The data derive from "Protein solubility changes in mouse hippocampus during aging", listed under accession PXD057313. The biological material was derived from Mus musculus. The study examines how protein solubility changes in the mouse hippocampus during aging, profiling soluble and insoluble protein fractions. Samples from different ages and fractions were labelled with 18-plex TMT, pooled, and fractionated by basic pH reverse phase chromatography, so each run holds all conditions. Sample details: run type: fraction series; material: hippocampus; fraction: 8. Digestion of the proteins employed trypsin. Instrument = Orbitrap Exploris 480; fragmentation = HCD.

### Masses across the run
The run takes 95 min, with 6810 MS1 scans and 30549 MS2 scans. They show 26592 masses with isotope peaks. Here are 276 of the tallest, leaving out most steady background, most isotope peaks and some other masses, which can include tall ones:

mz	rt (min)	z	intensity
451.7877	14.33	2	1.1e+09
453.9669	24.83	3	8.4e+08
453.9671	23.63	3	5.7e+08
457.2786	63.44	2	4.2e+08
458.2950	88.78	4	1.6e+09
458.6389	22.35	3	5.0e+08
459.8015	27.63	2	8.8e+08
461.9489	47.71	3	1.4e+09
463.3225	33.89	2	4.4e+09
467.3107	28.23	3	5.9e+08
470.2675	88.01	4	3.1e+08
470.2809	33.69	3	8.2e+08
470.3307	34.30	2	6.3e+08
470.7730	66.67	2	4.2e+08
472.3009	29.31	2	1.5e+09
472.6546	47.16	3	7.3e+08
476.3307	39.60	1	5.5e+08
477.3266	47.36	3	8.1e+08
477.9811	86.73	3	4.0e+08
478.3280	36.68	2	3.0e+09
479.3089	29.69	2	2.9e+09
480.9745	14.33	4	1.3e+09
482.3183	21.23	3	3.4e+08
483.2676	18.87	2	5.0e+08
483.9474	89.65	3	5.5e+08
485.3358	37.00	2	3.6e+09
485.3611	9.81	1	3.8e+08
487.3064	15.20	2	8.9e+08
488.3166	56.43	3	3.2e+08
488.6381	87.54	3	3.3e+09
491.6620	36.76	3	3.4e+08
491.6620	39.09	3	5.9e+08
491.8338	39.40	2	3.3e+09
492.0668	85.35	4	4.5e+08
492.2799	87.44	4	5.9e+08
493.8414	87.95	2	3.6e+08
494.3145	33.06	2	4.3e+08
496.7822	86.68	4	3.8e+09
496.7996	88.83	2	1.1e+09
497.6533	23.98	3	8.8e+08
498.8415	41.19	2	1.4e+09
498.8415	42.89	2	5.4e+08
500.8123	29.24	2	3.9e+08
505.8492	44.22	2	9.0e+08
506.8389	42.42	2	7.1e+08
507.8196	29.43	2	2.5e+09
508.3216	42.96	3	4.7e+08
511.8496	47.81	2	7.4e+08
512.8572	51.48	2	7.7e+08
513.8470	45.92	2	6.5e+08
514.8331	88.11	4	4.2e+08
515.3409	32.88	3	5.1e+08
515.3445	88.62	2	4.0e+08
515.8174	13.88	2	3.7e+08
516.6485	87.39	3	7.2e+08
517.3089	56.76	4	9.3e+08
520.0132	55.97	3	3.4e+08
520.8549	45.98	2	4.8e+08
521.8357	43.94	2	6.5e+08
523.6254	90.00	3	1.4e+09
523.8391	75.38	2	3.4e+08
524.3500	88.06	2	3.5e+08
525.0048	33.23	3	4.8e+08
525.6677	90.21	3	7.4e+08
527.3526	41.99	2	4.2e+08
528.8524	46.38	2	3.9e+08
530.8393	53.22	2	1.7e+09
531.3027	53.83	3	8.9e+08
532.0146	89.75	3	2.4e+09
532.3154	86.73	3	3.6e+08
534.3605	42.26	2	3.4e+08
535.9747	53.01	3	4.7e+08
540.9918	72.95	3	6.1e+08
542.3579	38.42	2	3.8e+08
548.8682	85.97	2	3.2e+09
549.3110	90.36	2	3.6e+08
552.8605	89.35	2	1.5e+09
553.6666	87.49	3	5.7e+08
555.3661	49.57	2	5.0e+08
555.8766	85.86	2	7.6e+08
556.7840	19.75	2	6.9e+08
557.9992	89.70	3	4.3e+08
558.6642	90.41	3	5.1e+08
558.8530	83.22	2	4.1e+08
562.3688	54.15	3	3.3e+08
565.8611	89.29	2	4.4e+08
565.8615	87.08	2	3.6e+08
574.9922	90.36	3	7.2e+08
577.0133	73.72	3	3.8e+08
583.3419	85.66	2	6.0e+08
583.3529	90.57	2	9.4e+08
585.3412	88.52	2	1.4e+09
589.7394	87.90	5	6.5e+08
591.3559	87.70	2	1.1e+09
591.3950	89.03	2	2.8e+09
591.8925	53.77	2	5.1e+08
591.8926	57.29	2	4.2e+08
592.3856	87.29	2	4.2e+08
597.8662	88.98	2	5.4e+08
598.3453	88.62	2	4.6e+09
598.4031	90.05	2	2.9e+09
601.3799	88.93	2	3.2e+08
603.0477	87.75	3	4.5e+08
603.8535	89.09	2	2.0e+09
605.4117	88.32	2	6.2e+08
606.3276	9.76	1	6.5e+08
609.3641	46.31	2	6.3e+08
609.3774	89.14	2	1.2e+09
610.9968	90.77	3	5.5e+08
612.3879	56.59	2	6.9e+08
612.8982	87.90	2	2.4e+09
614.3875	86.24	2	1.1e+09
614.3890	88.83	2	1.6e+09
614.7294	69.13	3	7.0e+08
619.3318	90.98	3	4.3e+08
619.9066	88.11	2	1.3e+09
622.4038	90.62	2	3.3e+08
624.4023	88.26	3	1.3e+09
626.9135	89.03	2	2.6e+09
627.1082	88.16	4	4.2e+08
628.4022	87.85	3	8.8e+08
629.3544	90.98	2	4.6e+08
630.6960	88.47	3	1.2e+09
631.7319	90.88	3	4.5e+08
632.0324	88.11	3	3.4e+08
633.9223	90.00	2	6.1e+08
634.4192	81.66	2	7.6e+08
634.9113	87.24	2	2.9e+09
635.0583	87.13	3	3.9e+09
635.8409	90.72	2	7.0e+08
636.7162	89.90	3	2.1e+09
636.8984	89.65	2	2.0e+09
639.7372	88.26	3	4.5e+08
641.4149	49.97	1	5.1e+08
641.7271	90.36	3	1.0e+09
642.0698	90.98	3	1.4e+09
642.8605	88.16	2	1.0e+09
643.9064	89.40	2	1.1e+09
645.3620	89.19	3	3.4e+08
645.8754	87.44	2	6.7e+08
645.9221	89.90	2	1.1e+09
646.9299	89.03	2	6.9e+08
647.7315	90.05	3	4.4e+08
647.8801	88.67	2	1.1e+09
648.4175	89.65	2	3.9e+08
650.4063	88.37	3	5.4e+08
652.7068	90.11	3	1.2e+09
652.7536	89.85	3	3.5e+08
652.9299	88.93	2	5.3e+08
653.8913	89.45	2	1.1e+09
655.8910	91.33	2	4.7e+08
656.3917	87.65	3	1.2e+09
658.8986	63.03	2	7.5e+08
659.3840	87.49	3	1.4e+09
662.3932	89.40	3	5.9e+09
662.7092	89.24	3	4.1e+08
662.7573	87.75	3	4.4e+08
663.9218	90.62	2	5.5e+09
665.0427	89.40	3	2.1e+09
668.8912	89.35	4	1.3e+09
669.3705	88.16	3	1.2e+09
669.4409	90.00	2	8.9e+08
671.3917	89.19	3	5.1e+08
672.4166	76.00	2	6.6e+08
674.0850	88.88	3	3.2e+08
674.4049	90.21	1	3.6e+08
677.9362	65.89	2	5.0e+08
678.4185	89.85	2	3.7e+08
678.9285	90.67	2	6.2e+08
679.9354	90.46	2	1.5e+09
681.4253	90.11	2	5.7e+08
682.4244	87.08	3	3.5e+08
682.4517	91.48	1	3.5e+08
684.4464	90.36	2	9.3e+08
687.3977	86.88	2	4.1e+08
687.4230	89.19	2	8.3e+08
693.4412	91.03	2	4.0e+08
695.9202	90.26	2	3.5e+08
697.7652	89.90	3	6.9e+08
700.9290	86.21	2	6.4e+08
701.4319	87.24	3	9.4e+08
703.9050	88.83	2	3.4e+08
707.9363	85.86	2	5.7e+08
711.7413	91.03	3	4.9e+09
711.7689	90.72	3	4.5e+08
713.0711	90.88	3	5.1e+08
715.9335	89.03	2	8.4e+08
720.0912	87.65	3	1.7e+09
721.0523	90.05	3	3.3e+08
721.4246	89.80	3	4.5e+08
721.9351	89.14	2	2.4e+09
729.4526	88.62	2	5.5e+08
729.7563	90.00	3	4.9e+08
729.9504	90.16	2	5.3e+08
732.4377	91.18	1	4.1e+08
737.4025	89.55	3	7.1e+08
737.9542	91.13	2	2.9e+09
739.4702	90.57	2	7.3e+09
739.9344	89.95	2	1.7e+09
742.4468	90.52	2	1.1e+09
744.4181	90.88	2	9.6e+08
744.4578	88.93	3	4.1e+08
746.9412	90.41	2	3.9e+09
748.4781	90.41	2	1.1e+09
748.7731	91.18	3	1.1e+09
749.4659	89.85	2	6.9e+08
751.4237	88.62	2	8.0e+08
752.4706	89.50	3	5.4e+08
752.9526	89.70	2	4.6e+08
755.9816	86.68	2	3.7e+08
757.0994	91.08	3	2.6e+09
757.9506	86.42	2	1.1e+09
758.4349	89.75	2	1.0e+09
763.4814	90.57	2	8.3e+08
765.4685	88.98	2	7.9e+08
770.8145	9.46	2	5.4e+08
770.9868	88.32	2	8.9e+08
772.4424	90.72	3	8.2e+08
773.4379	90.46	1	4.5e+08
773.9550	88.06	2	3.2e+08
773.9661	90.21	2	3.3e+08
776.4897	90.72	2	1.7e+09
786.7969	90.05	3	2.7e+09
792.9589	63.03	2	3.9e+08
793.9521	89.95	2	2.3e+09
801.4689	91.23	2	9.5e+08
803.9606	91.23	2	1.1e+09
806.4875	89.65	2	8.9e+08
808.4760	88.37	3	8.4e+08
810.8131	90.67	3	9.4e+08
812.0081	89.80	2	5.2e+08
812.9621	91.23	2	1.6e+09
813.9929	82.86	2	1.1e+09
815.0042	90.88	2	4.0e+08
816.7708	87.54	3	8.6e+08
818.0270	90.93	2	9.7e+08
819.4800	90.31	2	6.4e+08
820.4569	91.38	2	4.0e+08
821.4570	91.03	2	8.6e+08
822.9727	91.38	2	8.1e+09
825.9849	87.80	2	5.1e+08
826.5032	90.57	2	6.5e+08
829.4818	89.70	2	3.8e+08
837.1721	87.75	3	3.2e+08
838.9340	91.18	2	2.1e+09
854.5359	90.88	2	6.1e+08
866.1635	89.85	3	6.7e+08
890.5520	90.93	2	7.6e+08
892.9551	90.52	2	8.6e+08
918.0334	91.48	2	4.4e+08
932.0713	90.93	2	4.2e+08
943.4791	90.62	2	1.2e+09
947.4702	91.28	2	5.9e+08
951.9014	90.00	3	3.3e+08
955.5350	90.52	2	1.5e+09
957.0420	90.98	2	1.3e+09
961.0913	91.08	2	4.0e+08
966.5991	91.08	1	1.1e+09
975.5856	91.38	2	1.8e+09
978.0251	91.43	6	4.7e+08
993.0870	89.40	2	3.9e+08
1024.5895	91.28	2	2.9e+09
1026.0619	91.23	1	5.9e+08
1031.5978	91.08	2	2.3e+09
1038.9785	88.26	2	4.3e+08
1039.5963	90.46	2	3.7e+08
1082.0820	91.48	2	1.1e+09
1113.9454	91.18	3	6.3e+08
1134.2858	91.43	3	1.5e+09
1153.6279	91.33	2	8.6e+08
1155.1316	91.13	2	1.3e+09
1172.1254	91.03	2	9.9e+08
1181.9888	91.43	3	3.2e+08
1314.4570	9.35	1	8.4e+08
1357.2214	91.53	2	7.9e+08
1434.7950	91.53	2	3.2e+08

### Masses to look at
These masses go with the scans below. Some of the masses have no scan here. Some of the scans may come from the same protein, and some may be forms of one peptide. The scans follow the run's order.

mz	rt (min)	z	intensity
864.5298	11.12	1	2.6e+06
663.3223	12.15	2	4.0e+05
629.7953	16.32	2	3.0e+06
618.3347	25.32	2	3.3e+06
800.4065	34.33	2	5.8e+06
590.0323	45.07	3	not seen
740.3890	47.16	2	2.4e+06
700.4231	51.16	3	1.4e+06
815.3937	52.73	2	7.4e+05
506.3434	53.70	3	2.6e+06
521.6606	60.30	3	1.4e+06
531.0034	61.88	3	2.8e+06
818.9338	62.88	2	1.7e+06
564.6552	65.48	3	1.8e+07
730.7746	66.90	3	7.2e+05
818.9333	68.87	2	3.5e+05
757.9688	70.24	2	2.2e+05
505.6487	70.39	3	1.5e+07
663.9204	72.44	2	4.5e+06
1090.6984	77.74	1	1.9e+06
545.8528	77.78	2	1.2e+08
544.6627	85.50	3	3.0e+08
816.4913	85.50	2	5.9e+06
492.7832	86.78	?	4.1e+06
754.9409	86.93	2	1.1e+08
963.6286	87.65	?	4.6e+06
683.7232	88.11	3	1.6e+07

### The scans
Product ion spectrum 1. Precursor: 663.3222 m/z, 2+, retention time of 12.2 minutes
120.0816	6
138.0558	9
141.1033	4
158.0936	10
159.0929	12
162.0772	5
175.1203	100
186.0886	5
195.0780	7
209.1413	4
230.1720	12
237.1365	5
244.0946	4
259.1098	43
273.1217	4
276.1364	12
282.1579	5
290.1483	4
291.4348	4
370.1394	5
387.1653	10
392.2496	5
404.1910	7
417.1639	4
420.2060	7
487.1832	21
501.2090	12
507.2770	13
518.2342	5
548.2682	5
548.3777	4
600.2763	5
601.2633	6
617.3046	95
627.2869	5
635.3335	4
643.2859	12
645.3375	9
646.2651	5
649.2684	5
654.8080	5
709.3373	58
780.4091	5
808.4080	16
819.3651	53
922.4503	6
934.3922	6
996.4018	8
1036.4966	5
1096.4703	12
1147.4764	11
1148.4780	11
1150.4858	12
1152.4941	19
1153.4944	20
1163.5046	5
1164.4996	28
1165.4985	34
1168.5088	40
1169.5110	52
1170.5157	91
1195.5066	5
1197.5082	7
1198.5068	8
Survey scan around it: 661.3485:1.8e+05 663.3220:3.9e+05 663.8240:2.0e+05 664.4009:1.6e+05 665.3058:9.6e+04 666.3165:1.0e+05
Annotation: 175.12 [y1] | 290.15 [y2] | 404.19 [y3] | 518.23 [y4] | 617.30 [y5] | 819.37 [y7] | 934.39 [y8] | 392.25 [b1] | 507.28 [b2] | 709.34 [b4] | 808.41 [b5] | 922.45 [b6] | 1036.50 [b7] | 158.09 [y1-NH3] | 273.12 [y2-NH3] | 387.17 [y3-NH3] | 501.21 [y4-NH3] | 600.28 [y5-NH3] | 780.41 [a5] | 654.81 [p-NH3(2+)] | 417.16 [DSDV internal]
Rank 1: [TMTpro]-SDSDVNNDR [99%]

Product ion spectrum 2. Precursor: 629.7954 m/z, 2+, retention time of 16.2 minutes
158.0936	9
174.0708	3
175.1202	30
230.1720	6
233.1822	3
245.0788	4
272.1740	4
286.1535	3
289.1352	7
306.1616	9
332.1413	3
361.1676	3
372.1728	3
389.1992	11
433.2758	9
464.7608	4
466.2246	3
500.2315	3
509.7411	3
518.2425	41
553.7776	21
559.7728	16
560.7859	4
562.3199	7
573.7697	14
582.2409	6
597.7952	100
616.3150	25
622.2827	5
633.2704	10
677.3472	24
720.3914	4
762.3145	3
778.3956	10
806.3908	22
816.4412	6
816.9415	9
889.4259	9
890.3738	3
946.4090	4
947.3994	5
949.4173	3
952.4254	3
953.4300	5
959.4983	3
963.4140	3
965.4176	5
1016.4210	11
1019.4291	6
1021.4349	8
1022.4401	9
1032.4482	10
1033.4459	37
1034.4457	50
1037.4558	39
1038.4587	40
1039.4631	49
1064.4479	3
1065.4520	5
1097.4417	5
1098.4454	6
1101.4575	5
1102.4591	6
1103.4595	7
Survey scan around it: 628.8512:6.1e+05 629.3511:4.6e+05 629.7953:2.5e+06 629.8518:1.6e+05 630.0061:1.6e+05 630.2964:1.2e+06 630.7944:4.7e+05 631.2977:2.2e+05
Annotation: 175.12 [y1] | 306.16 [y2] | 582.24 [y4] | 433.28 [b1] | 562.32 [b2] | 677.35 [b3] | 806.39 [b4] | 953.43 [b5] | 158.09 [y1-NH3] | 289.14 [y2-NH3] | 389.20 [y3-CH4SO] | 518.24 [y4-CH4SO] | 633.27 [y5-CH4SO] | 762.31 [y6-CH4SO] | 889.43 [b5-CH4SO] | 778.40 [a4] | 597.80 [p-CH4SO(2+)]
Rank 1: [TMTpro]-QEDEM[Oxidation]MR [99%]

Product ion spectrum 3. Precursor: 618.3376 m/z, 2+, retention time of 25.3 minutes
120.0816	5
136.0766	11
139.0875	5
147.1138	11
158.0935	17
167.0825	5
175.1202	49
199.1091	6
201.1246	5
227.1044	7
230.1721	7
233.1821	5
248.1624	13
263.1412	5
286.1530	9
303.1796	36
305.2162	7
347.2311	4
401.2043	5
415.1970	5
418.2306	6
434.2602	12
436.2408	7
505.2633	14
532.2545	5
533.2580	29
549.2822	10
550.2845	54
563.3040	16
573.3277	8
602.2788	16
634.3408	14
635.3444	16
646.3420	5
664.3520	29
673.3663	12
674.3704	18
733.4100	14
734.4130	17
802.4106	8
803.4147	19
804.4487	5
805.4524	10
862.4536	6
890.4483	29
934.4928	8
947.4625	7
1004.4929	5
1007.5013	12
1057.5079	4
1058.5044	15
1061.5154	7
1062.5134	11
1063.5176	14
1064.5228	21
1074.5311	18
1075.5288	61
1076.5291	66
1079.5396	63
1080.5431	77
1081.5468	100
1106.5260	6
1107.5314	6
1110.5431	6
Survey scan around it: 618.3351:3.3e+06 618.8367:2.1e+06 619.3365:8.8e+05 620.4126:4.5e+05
Annotation: 175.12 [y1] | 303.18 [y3] | 673.37 [y7] | 802.41 [y8] | 434.26 [b1] | 563.30 [b2] | 634.34 [b3] | 733.41 [b4] | 804.45 [b5] | 158.09 [y1-NH3] | 286.15 [y3-NH3] | 415.20 [y4-NH3] | 305.22 [tag ion]
Rank 1: [TMTpro]-EEAVAEGAR [99%]

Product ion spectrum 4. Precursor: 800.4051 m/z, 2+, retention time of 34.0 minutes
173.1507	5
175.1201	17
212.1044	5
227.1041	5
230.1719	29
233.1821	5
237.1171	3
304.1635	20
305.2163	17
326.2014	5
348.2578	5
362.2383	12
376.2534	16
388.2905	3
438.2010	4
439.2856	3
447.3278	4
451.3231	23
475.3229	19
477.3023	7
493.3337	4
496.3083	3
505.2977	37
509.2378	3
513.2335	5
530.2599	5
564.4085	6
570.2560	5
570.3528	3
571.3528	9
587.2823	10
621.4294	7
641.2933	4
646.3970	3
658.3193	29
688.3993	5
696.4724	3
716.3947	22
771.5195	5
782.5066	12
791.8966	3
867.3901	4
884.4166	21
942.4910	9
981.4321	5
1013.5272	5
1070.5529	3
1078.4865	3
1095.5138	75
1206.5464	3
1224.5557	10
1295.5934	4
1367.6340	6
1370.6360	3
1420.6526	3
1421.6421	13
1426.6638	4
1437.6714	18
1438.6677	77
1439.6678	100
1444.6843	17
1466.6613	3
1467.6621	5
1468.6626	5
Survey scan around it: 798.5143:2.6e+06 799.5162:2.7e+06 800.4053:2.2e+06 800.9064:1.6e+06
Annotation: 175.12 [y1] | 304.16 [y2] | 530.26 [y4] | 587.28 [y5] | 658.32 [y6] | 884.42 [y8] | 1095.51 [y10] | 1224.56 [y11] | 376.25 [b1] | 505.30 [b2] | 716.39 [b4] | 942.49 [b6] | 1013.53 [b7] | 1070.55 [b8] | 513.23 [y4-NH3] | 570.26 [y5-NH3] | 641.29 [y6-NH3] | 867.39 [y8-NH3] | 981.43 [y9-NH3] | 1078.49 [y10-NH3] | 1206.55 [y11-H2O] | 348.26 [a1] | 477.30 [a2] | 688.40 [a4] | 791.90 [p-NH3(2+)] | 212.10 [PN internal] | 227.10 [EP internal] | 438.20 [EPNP internal] | 509.24 [PNPEA internal] | 305.22 [tag ion]
Rank 1: [TMTpro]-AEPNPEAGPEER [99%]

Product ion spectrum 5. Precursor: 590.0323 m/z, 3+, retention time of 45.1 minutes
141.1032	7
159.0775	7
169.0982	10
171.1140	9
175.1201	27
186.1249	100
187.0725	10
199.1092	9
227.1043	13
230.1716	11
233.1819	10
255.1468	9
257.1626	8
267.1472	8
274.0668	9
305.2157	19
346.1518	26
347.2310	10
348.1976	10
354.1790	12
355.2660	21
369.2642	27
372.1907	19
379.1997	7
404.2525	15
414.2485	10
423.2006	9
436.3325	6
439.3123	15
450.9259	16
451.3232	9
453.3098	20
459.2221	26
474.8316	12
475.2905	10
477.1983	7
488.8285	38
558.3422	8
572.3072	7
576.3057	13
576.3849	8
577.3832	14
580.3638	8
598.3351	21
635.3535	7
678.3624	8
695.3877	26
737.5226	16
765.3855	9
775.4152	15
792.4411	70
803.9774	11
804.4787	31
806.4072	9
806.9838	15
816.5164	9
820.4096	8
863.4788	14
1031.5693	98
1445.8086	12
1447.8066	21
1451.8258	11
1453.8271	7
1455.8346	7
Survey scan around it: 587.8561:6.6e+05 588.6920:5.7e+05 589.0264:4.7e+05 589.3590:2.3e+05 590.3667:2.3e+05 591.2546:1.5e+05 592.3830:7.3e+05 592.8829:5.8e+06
Annotation: 175.12 [y1] | 414.25 [y4] | 598.34 [y6] | 695.39 [y7] | 348.20 [y7(2+)] | 792.44 [y8] | 863.48 [y9] | 1031.57 [y11] | 737.52 [b1] | 369.26 [b1(2+)] | 453.31 [b3(2+)] | 488.83 [b4(2+)] | 678.36 [y7-NH3] | 775.42 [y8-NH3] | 379.20 [PPPS internal] | 305.22 [tag ion]
Rank 1: [TMTpro]-K[TMTpro]PAAPPPSPAAR [99%]

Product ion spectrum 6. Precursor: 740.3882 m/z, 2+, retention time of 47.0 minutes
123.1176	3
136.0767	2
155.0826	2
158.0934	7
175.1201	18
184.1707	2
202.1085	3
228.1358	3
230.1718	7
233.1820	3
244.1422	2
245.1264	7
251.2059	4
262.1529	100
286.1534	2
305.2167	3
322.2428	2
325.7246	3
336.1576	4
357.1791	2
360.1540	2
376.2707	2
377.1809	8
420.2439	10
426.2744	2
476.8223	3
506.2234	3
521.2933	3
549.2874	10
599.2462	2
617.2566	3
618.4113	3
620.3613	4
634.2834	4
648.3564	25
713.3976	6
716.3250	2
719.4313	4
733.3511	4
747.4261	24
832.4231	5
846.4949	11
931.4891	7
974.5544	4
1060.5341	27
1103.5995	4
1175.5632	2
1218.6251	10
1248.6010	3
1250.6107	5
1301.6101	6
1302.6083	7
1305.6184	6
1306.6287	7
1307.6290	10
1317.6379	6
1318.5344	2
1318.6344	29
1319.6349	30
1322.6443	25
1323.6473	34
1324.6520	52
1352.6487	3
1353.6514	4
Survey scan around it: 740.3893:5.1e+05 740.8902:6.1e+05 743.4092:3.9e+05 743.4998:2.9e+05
Annotation: 175.12 [y1] | 262.15 [y2] | 377.18 [y3] | 506.22 [y4] | 634.28 [y5] | 733.35 [y6] | 832.42 [y7] | 931.49 [y8] | 1060.53 [y9] | 420.24 [b1] | 549.29 [b2] | 648.36 [b3] | 747.43 [b4] | 846.49 [b5] | 974.55 [b6] | 1103.60 [b7] | 1218.63 [b8] | 158.09 [y1-NH3] | 244.14 [y2-H2O] | 245.13 [y2-NH3] | 360.15 [y3-NH3] | 617.26 [y5-NH3] | 716.33 [y6-NH3] | 521.29 [a2] | 620.36 [a3] | 719.43 [a4] | 228.14 [VQ internal] | 357.18 [VQE internal] | 426.27 [VVVQ internal] | 305.22 [tag ion]
Rank 1: [TMTpro]-DEVVVQEDSR [99%]

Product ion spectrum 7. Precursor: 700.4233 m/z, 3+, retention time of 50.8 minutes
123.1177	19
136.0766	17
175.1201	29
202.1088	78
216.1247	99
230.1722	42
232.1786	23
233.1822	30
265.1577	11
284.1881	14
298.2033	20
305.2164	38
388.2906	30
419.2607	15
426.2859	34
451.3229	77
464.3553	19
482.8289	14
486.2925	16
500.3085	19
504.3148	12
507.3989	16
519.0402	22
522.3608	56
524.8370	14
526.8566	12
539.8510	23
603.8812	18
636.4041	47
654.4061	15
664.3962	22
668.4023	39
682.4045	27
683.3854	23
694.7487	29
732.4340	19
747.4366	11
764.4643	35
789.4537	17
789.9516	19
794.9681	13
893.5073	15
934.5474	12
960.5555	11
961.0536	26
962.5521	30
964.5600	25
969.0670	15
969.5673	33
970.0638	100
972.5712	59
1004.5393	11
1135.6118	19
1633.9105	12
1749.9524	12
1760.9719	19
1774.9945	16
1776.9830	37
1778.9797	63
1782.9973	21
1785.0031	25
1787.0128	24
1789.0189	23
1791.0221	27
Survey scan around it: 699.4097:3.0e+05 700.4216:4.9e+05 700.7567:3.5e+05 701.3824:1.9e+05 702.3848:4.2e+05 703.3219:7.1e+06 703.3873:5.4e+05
Annotation: 451.32 [y1] | 522.36 [y2] | 636.40 [y3] | 764.46 [y4] | 893.51 [y5] | 1135.61 [y7] | 419.26 [b1] | 426.29 [b2(2+)] | 482.83 [b3(2+)] | 539.85 [b4(2+)] | 603.88 [b5(2+)] | 668.40 [b6(2+)] | 732.43 [b7(2+)] | 789.45 [b8(2+)] | 747.44 [y4-NH3] | 1004.54 [y6-NH3] | 694.75 [p-NH3(3+)] | 305.22 [tag ion] | 789.95 [b8(2+) M+1]
Rank 1: [TMTpro]-NK[TMTpro]LNQEQNAK[TMTpro] [99%]

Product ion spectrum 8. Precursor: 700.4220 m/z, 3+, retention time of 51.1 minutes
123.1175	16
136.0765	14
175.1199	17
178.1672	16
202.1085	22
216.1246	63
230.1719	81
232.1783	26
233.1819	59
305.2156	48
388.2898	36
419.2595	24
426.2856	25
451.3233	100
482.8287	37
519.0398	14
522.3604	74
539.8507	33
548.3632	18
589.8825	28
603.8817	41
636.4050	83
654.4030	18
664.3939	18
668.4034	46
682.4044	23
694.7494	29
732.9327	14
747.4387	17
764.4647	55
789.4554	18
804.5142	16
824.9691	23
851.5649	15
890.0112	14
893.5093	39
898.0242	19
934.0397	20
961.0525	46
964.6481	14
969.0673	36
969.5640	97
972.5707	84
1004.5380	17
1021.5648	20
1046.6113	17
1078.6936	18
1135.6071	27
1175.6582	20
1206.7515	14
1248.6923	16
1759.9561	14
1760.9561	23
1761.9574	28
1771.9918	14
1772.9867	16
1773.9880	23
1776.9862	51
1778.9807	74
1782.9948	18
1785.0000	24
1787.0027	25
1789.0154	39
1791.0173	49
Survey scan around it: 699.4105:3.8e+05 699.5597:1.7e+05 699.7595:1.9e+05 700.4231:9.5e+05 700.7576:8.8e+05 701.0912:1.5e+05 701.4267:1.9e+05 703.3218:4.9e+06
Same precursor as scan 7 and at about the same time. The peaks in common include that scan's b6(2+), b8(2+), y1, y2, y3, y4, y5 and y7.
Annotation: 451.32 [y1] | 522.36 [y2] | 636.41 [y3] | 764.46 [y4] | 893.51 [y5] | 1021.56 [y6] | 1135.61 [y7] | 1248.69 [y8] | 419.26 [b1] | 851.56 [b2] | 426.29 [b2(2+)] | 964.65 [b3] | 482.83 [b3(2+)] | 1078.69 [b4] | 539.85 [b4(2+)] | 1206.75 [b5] | 603.88 [b5(2+)] | 668.40 [b6(2+)] | 789.46 [b8(2+)] | 824.97 [b9(2+)] | 747.44 [y4-NH3] | 1004.54 [y6-NH3] | 694.75 [p-NH3(3+)] | 305.22 [tag ion]
Rank 1: [TMTpro]-NK[TMTpro]LNQEQNAK[TMTpro] [99%]

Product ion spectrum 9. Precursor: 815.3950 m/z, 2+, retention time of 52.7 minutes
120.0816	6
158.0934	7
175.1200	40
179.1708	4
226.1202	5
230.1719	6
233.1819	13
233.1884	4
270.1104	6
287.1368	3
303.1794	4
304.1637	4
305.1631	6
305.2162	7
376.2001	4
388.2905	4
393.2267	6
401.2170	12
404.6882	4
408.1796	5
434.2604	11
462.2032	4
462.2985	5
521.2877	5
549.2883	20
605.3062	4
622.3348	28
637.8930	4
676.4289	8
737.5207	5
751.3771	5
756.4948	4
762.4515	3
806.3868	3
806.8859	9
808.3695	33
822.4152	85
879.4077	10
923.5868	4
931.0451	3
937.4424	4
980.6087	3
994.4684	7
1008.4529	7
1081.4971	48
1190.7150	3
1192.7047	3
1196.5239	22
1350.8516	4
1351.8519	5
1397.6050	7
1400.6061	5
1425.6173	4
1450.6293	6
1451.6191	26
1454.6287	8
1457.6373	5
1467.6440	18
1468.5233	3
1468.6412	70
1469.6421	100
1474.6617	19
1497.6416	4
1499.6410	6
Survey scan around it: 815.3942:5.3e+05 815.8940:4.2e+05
Annotation: 175.12 [y1] | 393.23 [y3] | 521.29 [y4] | 622.33 [y5] | 751.38 [y6] | 822.42 [y7] | 937.44 [y8] | 994.47 [y9] | 1081.50 [y10] | 1196.52 [y11] | 434.26 [b1] | 549.29 [b2] | 808.37 [b5] | 879.41 [b6] | 1008.45 [b7] | 158.09 [y1-NH3] | 305.16 [y2-NH3] | 376.20 [y3-NH3] | 605.31 [y5-NH3] | 806.39 [p-H2O(2+)] | 806.89 [p-NH3(2+)] | 120.08 [immonium F] | 305.22 [tag ion]
Rank 1: [TMTpro]-EDSGDAETQAFR [99%]

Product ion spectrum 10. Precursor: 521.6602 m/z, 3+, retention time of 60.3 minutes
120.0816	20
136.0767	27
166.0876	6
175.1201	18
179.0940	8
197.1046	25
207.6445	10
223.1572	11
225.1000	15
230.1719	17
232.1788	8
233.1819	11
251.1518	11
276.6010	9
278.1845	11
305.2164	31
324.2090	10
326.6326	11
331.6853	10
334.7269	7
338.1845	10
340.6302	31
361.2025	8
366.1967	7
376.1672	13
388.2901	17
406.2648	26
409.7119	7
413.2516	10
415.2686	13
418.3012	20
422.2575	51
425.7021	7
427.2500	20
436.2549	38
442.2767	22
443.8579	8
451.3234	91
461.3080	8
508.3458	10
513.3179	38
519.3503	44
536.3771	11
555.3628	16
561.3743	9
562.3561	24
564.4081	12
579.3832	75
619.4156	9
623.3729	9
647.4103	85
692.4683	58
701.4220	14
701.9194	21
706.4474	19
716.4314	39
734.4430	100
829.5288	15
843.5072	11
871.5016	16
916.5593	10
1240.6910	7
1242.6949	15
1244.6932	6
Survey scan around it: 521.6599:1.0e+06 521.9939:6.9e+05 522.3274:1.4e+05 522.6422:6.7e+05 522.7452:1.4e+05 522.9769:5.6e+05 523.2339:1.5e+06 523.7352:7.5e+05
Annotation: 451.32 [y1] | 579.38 [y2] | 692.47 [y3] | 829.53 [y4] | 415.27 [y4(2+)] | 916.56 [y5] | 406.26 [b1] | 519.35 [b2] | 647.41 [b3] | 734.44 [b4] | 871.50 [b5] | 436.25 [b5(2+)] | 561.37 [y2-H2O] | 562.36 [y2-NH3] | 716.43 [b4-H2O] | 427.25 [b5-H2O(2+)] | 619.42 [a3] | 706.45 [a4] | 843.51 [a5] | 197.10 [SH-CO internal] | 223.16 [HL-CO internal] | 225.10 [SH internal] | 251.15 [HL internal] | 338.18 [SHL internal] | 305.22 [tag ion]
Rank 1: [TMTpro]-TLQSHLQK[TMTpro] [99%]

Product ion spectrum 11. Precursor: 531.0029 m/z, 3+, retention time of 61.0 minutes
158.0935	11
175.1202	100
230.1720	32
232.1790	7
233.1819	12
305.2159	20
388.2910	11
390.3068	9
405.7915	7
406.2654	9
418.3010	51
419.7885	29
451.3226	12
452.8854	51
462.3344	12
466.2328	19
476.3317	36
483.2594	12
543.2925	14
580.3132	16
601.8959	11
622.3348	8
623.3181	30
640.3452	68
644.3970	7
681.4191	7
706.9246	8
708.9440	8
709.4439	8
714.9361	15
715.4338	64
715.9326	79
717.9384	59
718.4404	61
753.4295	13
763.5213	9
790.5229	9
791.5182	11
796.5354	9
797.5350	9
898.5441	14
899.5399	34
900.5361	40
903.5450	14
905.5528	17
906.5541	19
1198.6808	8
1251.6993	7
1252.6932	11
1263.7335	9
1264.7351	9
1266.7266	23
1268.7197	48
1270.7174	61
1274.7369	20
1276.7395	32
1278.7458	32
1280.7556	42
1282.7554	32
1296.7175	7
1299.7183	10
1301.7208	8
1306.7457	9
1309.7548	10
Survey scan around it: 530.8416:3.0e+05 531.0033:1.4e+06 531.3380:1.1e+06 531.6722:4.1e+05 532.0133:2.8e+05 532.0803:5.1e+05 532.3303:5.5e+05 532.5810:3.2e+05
Annotation: 175.12 [y1] | 543.29 [y5] | 640.35 [y6] | 753.43 [y7] | 406.27 [b1] | 419.79 [b2(2+)] | 476.33 [b3(2+)] | 601.90 [b6(2+)] | 708.94 [b8(2+)] | 158.09 [y1-NH3] | 622.33 [y6-H2O] | 623.32 [y6-NH3] | 466.23 [PPGVD internal] | 305.22 [tag ion] | 709.44 [b8(2+) M+1]
Rank 1: [TMTpro]-TK[TMTpro]LPPGVDR [99%]

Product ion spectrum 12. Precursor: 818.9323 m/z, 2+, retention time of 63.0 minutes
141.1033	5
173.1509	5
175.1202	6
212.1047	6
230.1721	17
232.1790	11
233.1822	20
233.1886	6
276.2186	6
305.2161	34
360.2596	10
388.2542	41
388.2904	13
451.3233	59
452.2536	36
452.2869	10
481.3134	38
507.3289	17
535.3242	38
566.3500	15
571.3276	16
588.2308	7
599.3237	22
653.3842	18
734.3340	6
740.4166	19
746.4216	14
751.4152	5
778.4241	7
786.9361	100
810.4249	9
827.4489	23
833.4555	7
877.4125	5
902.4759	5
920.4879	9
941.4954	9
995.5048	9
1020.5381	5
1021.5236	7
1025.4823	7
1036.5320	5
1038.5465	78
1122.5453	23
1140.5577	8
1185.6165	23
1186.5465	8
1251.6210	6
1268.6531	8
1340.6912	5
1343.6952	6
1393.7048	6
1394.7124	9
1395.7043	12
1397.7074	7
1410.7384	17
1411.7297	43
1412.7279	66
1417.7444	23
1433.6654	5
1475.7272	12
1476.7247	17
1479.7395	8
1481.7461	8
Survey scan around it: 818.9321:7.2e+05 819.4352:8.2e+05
Annotation: 451.32 [y1] | 566.35 [y2] | 653.38 [y3] | 740.42 [y4] | 827.45 [y5] | 941.50 [y6] | 1038.55 [y7] | 1185.62 [y8] | 452.25 [b1] | 599.32 [b2] | 810.42 [b4] | 1186.55 [b8] | 1020.54 [y7-H2O] | 1021.52 [y7-NH3] | 535.32 [b2-CH4SO] | 746.42 [b4-CH4SO] | 833.46 [b5-CH4SO] | 920.49 [b6-CH4SO] | 1122.55 [b8-CH4SO] | 571.33 [a2] | 786.94 [p-CH4SO(2+)] | 588.23 [PNSSSD internal] | 305.22 [tag ion]
Rank 1: [TMTpro]-M[Oxidation]FPNSSSDK[TMTpro] [99%]

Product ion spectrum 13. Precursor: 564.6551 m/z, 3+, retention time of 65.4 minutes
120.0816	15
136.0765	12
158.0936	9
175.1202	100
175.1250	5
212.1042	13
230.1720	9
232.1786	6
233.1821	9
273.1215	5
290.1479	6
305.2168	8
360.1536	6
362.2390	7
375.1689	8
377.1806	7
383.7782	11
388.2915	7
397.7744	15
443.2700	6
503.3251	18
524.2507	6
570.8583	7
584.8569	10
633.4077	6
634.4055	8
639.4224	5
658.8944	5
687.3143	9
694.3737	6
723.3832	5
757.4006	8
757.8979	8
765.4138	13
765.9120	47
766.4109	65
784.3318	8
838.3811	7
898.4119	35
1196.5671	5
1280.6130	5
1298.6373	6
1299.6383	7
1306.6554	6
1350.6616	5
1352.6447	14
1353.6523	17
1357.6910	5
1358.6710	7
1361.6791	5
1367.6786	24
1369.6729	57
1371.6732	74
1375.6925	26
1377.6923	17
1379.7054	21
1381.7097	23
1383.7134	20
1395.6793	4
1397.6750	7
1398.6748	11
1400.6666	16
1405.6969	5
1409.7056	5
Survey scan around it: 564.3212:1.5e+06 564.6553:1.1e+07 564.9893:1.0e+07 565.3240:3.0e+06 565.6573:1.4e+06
Annotation: 175.12 [y1] | 290.15 [y2] | 377.18 [y3] | 524.25 [y4] | 687.31 [y5] | 898.41 [y7] | 362.24 [b1] | 397.77 [b2(2+)] | 503.33 [b4(2+)] | 584.86 [b5(2+)] | 158.09 [y1-NH3] | 273.12 [y2-NH3] | 360.15 [y3-NH3] | 784.33 [y6-NH3] | 375.17 [PNY internal] | 120.08 [immonium F] | 136.08 [immonium Y] | 305.22 [tag ion]
Rank 1: [TMTpro]-GK[TMTpro]PNYFSDR [99%]

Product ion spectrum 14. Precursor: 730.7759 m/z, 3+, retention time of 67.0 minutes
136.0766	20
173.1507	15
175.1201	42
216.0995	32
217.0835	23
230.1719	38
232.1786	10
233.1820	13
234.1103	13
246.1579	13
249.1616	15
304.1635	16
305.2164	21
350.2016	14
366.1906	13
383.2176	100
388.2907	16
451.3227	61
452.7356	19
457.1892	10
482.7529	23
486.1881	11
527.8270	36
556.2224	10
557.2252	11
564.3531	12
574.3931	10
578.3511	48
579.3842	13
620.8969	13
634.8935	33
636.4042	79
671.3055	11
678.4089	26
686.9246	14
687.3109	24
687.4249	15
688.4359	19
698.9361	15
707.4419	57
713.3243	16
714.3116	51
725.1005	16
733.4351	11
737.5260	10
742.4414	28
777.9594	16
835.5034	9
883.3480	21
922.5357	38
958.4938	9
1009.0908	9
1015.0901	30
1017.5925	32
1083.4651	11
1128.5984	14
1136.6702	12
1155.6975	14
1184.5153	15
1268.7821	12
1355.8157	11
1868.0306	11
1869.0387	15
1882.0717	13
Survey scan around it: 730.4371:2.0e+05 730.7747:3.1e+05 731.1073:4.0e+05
Annotation: 451.32 [y1] | 579.38 [y2] | 636.40 [y3] | 707.44 [y4] | 835.50 [y5] | 922.54 [y6] | 1136.67 [y8] | 737.53 [b1] | 527.83 [b4(2+)] | 1155.70 [b5] | 578.35 [b5(2+)] | 1268.78 [b6] | 634.89 [b6(2+)] | 1355.82 [b7] | 678.41 [b7(2+)] | 742.44 [b8(2+)] | 777.96 [b9(2+)] | 733.44 [b8-H2O(2+)] | 725.10 [p-NH3(3+)] | 305.22 [tag ion]
Rank 1: [TMTpro]-K[TMTpro]TSETLSQAGQK[TMTpro] [99%]

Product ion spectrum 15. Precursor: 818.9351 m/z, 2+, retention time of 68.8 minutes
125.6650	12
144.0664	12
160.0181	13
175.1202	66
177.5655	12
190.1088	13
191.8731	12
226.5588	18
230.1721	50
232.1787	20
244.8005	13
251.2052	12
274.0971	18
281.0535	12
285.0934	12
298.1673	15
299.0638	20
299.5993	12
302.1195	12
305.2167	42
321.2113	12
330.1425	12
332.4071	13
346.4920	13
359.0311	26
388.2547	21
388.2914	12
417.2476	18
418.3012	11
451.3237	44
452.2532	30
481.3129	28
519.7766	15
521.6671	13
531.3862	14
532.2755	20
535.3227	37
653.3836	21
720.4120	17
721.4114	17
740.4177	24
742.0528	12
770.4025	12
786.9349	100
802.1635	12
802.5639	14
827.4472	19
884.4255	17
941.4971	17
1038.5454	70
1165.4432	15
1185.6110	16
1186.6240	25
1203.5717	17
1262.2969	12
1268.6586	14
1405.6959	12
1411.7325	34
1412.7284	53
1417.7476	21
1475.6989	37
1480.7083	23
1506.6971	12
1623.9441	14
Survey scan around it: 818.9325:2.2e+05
Same precursor as scan 12, but 6 min later. Shared peaks include that scan's b1, y1, y3, y4, y5, y6, y7 and y8.
Annotation: 451.32 [y1] | 653.38 [y3] | 740.42 [y4] | 827.45 [y5] | 941.50 [y6] | 1038.55 [y7] | 519.78 [y7(2+)] | 1185.61 [y8] | 452.25 [b1] | 535.32 [b2-CH4SO] | 786.93 [p-CH4SO(2+)] | 305.22 [tag ion]
Rank 1: [TMTpro]-M[Oxidation]FPNSSSDK[TMTpro] [99%]

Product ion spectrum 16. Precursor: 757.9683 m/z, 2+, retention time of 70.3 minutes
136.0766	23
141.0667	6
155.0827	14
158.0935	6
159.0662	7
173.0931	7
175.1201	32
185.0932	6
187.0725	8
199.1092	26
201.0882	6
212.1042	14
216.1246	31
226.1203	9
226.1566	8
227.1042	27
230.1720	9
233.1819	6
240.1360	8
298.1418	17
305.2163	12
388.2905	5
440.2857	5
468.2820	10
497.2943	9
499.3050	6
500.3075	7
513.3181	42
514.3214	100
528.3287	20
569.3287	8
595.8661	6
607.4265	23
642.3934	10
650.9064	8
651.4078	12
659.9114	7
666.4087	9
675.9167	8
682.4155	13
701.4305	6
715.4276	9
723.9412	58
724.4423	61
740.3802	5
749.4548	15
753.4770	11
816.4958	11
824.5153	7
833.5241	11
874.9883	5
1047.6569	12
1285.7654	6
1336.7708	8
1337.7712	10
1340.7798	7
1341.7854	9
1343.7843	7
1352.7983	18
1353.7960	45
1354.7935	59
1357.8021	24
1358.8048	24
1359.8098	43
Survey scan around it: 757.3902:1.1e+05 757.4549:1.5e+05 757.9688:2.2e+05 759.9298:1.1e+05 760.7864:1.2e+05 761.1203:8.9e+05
Annotation: 175.12 [y1] | 607.43 [y2] | 833.52 [y4] | 1047.66 [y6] | 468.28 [b1] | 569.33 [b2] | 682.42 [b3] | 158.09 [y1-NH3] | 816.50 [y4-NH3] | 440.29 [a1] | 749.45 [p-NH3(2+)] | 136.08 [immonium Y] | 305.22 [tag ion]
Rank 1: [TMTpro]-YTLPEK[TMTpro]R [98%]

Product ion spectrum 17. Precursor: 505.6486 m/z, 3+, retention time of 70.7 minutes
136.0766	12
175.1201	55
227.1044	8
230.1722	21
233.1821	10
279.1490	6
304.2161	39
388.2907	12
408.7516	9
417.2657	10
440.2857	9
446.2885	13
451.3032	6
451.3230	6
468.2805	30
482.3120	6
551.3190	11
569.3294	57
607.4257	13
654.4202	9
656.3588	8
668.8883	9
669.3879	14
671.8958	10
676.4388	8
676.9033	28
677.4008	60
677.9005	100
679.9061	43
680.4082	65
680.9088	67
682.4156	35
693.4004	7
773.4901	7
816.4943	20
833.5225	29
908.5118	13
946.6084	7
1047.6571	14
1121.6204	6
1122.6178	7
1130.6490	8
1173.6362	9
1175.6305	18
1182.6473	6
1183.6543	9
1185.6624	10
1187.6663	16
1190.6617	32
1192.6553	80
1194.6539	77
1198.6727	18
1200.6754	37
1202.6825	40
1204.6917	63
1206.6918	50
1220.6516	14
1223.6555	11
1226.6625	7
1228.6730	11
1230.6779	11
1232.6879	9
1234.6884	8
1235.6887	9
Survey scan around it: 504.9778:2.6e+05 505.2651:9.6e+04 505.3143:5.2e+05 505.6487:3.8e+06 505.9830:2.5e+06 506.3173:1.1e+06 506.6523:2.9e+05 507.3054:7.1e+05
The same neutral mass as scan 16, in a different charge state and at about the same time. Recurring here: that scan's b1, b2, b3, y1, y2, y4 and y6.
Annotation: 175.12 [y1] | 607.43 [y2] | 304.22 [y2(2+)] | 833.52 [y4] | 417.27 [y4(2+)] | 946.61 [y5] | 1047.66 [y6] | 468.28 [b1] | 569.33 [b2] | 682.42 [b3] | 908.51 [b5] | 816.49 [y4-NH3] | 408.75 [y4-NH3(2+)] | 551.32 [b2-H2O] | 440.29 [a1] | 654.42 [a3] | 136.08 [immonium Y]
Rank 1: [TMTpro]-YTLPEK[TMTpro]R [95%]

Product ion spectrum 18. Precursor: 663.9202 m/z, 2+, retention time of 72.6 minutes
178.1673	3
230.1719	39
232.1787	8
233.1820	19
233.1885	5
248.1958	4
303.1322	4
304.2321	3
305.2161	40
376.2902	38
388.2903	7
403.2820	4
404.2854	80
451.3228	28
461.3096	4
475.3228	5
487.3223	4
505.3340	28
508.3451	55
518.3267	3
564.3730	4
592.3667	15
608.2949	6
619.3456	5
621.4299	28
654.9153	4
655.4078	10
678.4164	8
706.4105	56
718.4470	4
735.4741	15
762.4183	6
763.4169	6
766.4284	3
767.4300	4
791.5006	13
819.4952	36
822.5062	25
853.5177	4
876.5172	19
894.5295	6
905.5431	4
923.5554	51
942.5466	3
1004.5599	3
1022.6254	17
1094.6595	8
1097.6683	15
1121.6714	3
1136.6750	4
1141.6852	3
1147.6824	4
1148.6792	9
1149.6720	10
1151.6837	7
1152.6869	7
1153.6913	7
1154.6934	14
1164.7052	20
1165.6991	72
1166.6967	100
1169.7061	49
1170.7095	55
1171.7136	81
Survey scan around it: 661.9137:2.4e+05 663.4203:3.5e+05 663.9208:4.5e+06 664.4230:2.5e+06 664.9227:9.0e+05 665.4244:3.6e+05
Annotation: 451.32 [y1] | 508.35 [y2] | 621.43 [y3] | 735.47 [y4] | 822.51 [y5] | 923.56 [y6] | 404.29 [b1] | 505.33 [b2] | 592.37 [b3] | 706.41 [b4] | 819.50 [b5] | 876.52 [b6] | 718.45 [y4-NH3] | 905.54 [y6-H2O] | 487.32 [b2-H2O] | 376.29 [a1] | 564.37 [a3] | 678.42 [a4] | 791.50 [a5] | 654.92 [p-H2O(2+)] | 655.41 [p-NH3(2+)] | 303.13 [TSN internal] | 305.22 [tag ion]
Rank 1: [TMTpro]-VTSNLGK[TMTpro] [99%]

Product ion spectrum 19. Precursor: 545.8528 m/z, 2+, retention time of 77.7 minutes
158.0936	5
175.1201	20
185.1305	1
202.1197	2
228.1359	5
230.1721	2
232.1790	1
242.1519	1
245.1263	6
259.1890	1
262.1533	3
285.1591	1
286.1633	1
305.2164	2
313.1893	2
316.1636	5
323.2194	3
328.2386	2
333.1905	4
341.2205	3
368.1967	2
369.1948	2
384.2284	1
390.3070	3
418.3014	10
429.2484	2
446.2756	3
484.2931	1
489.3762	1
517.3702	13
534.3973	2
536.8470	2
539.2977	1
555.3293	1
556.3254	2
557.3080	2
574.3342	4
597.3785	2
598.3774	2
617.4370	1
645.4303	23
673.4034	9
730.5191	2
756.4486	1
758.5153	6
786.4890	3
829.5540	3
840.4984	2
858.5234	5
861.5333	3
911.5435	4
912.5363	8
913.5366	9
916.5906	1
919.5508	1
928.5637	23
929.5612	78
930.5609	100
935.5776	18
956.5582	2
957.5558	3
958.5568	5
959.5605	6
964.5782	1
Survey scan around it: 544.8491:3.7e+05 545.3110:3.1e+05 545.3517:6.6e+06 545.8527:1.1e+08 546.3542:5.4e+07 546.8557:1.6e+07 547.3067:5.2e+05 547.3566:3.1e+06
Annotation: 175.12 [y1] | 262.15 [y2] | 333.19 [y3] | 446.28 [y4] | 574.33 [y5] | 673.40 [y6] | 418.30 [b1] | 517.37 [b2] | 645.43 [b3] | 758.52 [b4] | 829.55 [b5] | 916.59 [b6] | 158.09 [y1-NH3] | 245.13 [y2-NH3] | 316.16 [y3-NH3] | 429.25 [y4-NH3] | 556.33 [y5-H2O] | 557.31 [y5-NH3] | 390.31 [a1] | 489.38 [a2] | 617.44 [a3] | 730.52 [a4] | 536.85 [p-H2O(2+)] | 313.19 [QIA internal] | 341.22 [VQI internal] | 305.22 [tag ion]
Rank 1: [TMTpro]-LVQIASR [99%]

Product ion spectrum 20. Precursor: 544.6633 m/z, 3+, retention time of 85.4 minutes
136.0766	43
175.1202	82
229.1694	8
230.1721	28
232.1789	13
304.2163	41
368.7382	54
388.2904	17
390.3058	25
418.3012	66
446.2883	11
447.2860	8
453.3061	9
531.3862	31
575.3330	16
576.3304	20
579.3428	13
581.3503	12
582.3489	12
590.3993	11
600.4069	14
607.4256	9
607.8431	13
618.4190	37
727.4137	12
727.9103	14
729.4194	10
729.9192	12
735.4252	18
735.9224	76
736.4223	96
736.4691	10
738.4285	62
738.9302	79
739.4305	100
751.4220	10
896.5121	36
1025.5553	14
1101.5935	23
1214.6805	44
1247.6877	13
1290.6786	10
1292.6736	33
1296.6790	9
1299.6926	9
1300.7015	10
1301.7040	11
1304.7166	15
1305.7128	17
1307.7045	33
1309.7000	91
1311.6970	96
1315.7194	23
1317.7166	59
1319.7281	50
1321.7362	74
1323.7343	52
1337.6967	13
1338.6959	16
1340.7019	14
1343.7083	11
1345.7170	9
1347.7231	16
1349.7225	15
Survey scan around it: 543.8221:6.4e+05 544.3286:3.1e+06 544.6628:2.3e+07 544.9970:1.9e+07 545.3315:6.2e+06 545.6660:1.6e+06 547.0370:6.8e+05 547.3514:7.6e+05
Annotation: 175.12 [y1] | 607.43 [y2] | 304.22 [y2(2+)] | 736.47 [y3] | 368.74 [y3(2+)] | 1101.59 [y6] | 1214.68 [y7] | 607.84 [y7(2+)] | 418.30 [b1] | 531.39 [b2] | 618.42 [b3] | 896.51 [b5] | 1025.56 [b6] | 590.40 [y2-NH3] | 600.41 [b3-H2O] | 390.31 [a1] | 136.08 [immonium Y]
Rank 1: [TMTpro]-ILSYDEK[TMTpro]R [99%]

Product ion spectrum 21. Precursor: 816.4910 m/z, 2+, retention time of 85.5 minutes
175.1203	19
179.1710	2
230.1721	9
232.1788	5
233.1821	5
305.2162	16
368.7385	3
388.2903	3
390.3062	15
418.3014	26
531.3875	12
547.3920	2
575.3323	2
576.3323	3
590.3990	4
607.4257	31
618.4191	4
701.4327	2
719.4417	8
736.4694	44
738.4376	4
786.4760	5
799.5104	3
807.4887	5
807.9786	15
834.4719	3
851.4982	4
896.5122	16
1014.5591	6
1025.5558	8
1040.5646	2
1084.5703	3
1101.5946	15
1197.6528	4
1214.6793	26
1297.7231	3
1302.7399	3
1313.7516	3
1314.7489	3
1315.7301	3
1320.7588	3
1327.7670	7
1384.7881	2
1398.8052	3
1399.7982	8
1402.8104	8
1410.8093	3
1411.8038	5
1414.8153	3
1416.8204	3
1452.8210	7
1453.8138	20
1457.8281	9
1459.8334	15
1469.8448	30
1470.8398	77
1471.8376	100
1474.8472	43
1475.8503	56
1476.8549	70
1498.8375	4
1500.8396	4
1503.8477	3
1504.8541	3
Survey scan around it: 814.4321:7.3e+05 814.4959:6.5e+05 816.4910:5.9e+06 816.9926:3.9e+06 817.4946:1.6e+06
Same neutral mass as scan 20, in a different charge state and at about the same time. Shared peaks include that scan's b3, b5, b6, y1, y2, y3, y6 and y7.
Annotation: 175.12 [y1] | 607.43 [y2] | 736.47 [y3] | 851.50 [y4] | 1014.56 [y5] | 1101.59 [y6] | 1214.68 [y7] | 418.30 [b1] | 531.39 [b2] | 618.42 [b3] | 896.51 [b5] | 1025.56 [b6] | 590.40 [y2-NH3] | 719.44 [y3-NH3] | 834.47 [y4-NH3] | 1084.57 [y6-NH3] | 1197.65 [y7-NH3] | 390.31 [a1] | 807.49 [p-H2O(2+)] | 807.98 [p-NH3(2+)] | 305.22 [tag ion]
Rank 1: [TMTpro]-ILSYDEK[TMTpro]R [99%]

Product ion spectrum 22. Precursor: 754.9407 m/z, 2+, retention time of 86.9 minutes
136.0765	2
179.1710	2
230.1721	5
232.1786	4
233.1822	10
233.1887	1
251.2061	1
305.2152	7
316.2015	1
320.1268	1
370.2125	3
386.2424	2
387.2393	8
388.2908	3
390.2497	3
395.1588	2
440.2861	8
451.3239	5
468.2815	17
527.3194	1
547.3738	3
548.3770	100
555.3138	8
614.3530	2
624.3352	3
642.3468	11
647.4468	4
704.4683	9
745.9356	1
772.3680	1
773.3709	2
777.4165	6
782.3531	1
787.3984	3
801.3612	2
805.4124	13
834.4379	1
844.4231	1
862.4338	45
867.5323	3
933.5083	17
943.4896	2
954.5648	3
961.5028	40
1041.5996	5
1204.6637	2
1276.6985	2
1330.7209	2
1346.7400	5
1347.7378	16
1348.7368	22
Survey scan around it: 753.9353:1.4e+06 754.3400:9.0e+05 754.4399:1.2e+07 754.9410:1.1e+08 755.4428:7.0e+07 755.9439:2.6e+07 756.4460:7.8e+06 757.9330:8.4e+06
Annotation: 451.32 [y1] | 548.38 [y2] | 647.45 [y3] | 704.47 [y4] | 867.53 [y5] | 954.56 [y6] | 1041.60 [y7] | 468.28 [b1] | 555.31 [b2] | 642.35 [b3] | 805.41 [b4] | 862.43 [b5] | 961.50 [b6] | 624.34 [b3-H2O] | 787.40 [b4-H2O] | 844.42 [b5-H2O] | 943.49 [b6-H2O] | 440.29 [a1] | 527.32 [a2] | 614.35 [a3] | 777.42 [a4] | 834.44 [a5] | 933.51 [a6] | 745.94 [p-H2O(2+)] | 395.16 [SSYG internal] | 136.08 [immonium Y] | 305.22 [tag ion]
Rank 1: [TMTpro]-YSSYGVPK[TMTpro] [99%]

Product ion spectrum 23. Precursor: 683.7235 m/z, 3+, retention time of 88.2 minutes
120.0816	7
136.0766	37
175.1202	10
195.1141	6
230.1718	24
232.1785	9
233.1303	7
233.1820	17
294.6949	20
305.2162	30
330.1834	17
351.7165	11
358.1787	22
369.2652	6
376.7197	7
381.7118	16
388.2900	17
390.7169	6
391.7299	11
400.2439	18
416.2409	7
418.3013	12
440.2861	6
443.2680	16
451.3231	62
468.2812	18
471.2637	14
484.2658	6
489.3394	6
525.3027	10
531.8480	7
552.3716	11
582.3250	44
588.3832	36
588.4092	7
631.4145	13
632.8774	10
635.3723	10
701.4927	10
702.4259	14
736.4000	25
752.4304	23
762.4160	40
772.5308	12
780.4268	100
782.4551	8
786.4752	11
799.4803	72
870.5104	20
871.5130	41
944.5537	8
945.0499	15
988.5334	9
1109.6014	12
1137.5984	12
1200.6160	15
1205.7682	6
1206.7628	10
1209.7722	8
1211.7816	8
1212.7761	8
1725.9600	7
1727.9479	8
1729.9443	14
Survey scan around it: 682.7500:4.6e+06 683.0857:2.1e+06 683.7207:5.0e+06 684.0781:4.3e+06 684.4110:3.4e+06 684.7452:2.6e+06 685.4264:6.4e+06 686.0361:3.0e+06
Annotation: 451.32 [y1] | 588.38 [y2] | 294.69 [y2(2+)] | 702.43 [y3] | 351.72 [y3(2+)] | 799.48 [y4] | 400.24 [y4(2+)] | 635.37 [y8(2+)] | 468.28 [b1] | 525.30 [b2] | 582.33 [b3] | 780.43 [b5] | 1137.60 [b8] | 782.46 [y4-NH3] | 391.73 [y4-NH3(2+)] | 762.42 [b5-H2O] | 440.29 [a1] | 752.43 [a5] | 1109.60 [a8] | 195.11 [PP internal] | 358.18 [PPY internal] | 471.26 [PPYI internal] | 136.08 [immonium Y] | 305.22 [tag ion]
Rank 1: [TMTpro]-YGGPTPPYIPNHK[TMTpro] [99%]

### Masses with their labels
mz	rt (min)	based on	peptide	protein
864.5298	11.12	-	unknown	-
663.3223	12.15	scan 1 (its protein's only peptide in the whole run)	[TMTpro]-SDSDVNNDR	Usp47 (rests on one peptide)
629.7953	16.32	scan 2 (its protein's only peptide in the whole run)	[TMTpro]-QEDEM[Oxidation]MR	Arpc3 (rests on one peptide)
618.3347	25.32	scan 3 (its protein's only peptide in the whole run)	[TMTpro]-EEAVAEGAR	Irf2bp1 (rests on one peptide)
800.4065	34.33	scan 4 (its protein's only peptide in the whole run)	[TMTpro]-AEPNPEAGPEER	Dgkz (rests on one peptide)
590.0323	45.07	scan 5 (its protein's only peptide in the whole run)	[TMTpro]-K[TMTpro]PAAPPPSPAAR	Cep170b (rests on one peptide)
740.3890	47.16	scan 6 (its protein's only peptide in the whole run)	[TMTpro]-DEVVVQEDSR	N4bp1 (rests on one peptide)
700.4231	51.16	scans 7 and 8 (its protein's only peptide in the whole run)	[TMTpro]-NK[TMTpro]LNQEQNAK[TMTpro]	Tp53bp2 (rests on one peptide)
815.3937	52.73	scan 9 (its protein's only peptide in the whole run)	[TMTpro]-EDSGDAETQAFR	Brd7 (rests on one peptide)
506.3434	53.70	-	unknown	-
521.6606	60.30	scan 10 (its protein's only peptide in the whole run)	[TMTpro]-TLQSHLQK[TMTpro]	Plekhh1 (rests on one peptide)
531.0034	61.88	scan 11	[TMTpro]-TK[TMTpro]LPPGVDR	Dmtn
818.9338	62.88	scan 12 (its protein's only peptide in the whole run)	[TMTpro]-M[Oxidation]FPNSSSDK[TMTpro]	Srgap3 (rests on one peptide)
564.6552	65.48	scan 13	[TMTpro]-GK[TMTpro]PNYFSDR	Ddx3y
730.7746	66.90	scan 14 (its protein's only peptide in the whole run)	[TMTpro]-K[TMTpro]TSETLSQAGQK[TMTpro]	Tpd52 (rests on one peptide)
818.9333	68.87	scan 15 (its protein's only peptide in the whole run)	[TMTpro]-M[Oxidation]FPNSSSDK[TMTpro]	Srgap3 (rests on one peptide)
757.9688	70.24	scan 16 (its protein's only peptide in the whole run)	[TMTpro]-YTLPEK[TMTpro]R	Grm3 (rests on one peptide)
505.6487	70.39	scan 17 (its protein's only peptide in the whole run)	[TMTpro]-YTLPEK[TMTpro]R	Grm3 (rests on one peptide)
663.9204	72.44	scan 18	[TMTpro]-VTSNLGK[TMTpro]	Dmtn
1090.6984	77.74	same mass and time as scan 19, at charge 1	[TMTpro]-LVQIASR	Hnrnpul2
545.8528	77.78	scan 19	[TMTpro]-LVQIASR	Hnrnpul2
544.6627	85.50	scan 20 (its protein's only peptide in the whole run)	[TMTpro]-ILSYDEK[TMTpro]R	Dpp6 (rests on one peptide)
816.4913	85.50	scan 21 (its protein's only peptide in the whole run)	[TMTpro]-ILSYDEK[TMTpro]R	Dpp6 (rests on one peptide)
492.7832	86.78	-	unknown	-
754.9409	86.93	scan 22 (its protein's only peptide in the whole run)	[TMTpro]-YSSYGVPK[TMTpro]	Prickle2 (rests on one peptide)
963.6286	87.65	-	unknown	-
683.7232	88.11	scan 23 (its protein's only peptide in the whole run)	[TMTpro]-YGGPTPPYIPNHK[TMTpro]	Necab2 (rests on one peptide)

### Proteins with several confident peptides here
- Scans 11 and 18: 2 peptides of Dematin (Dmtn, Q9WV69). These scans cover residues 244-250 and 356-364 of its 405 residues.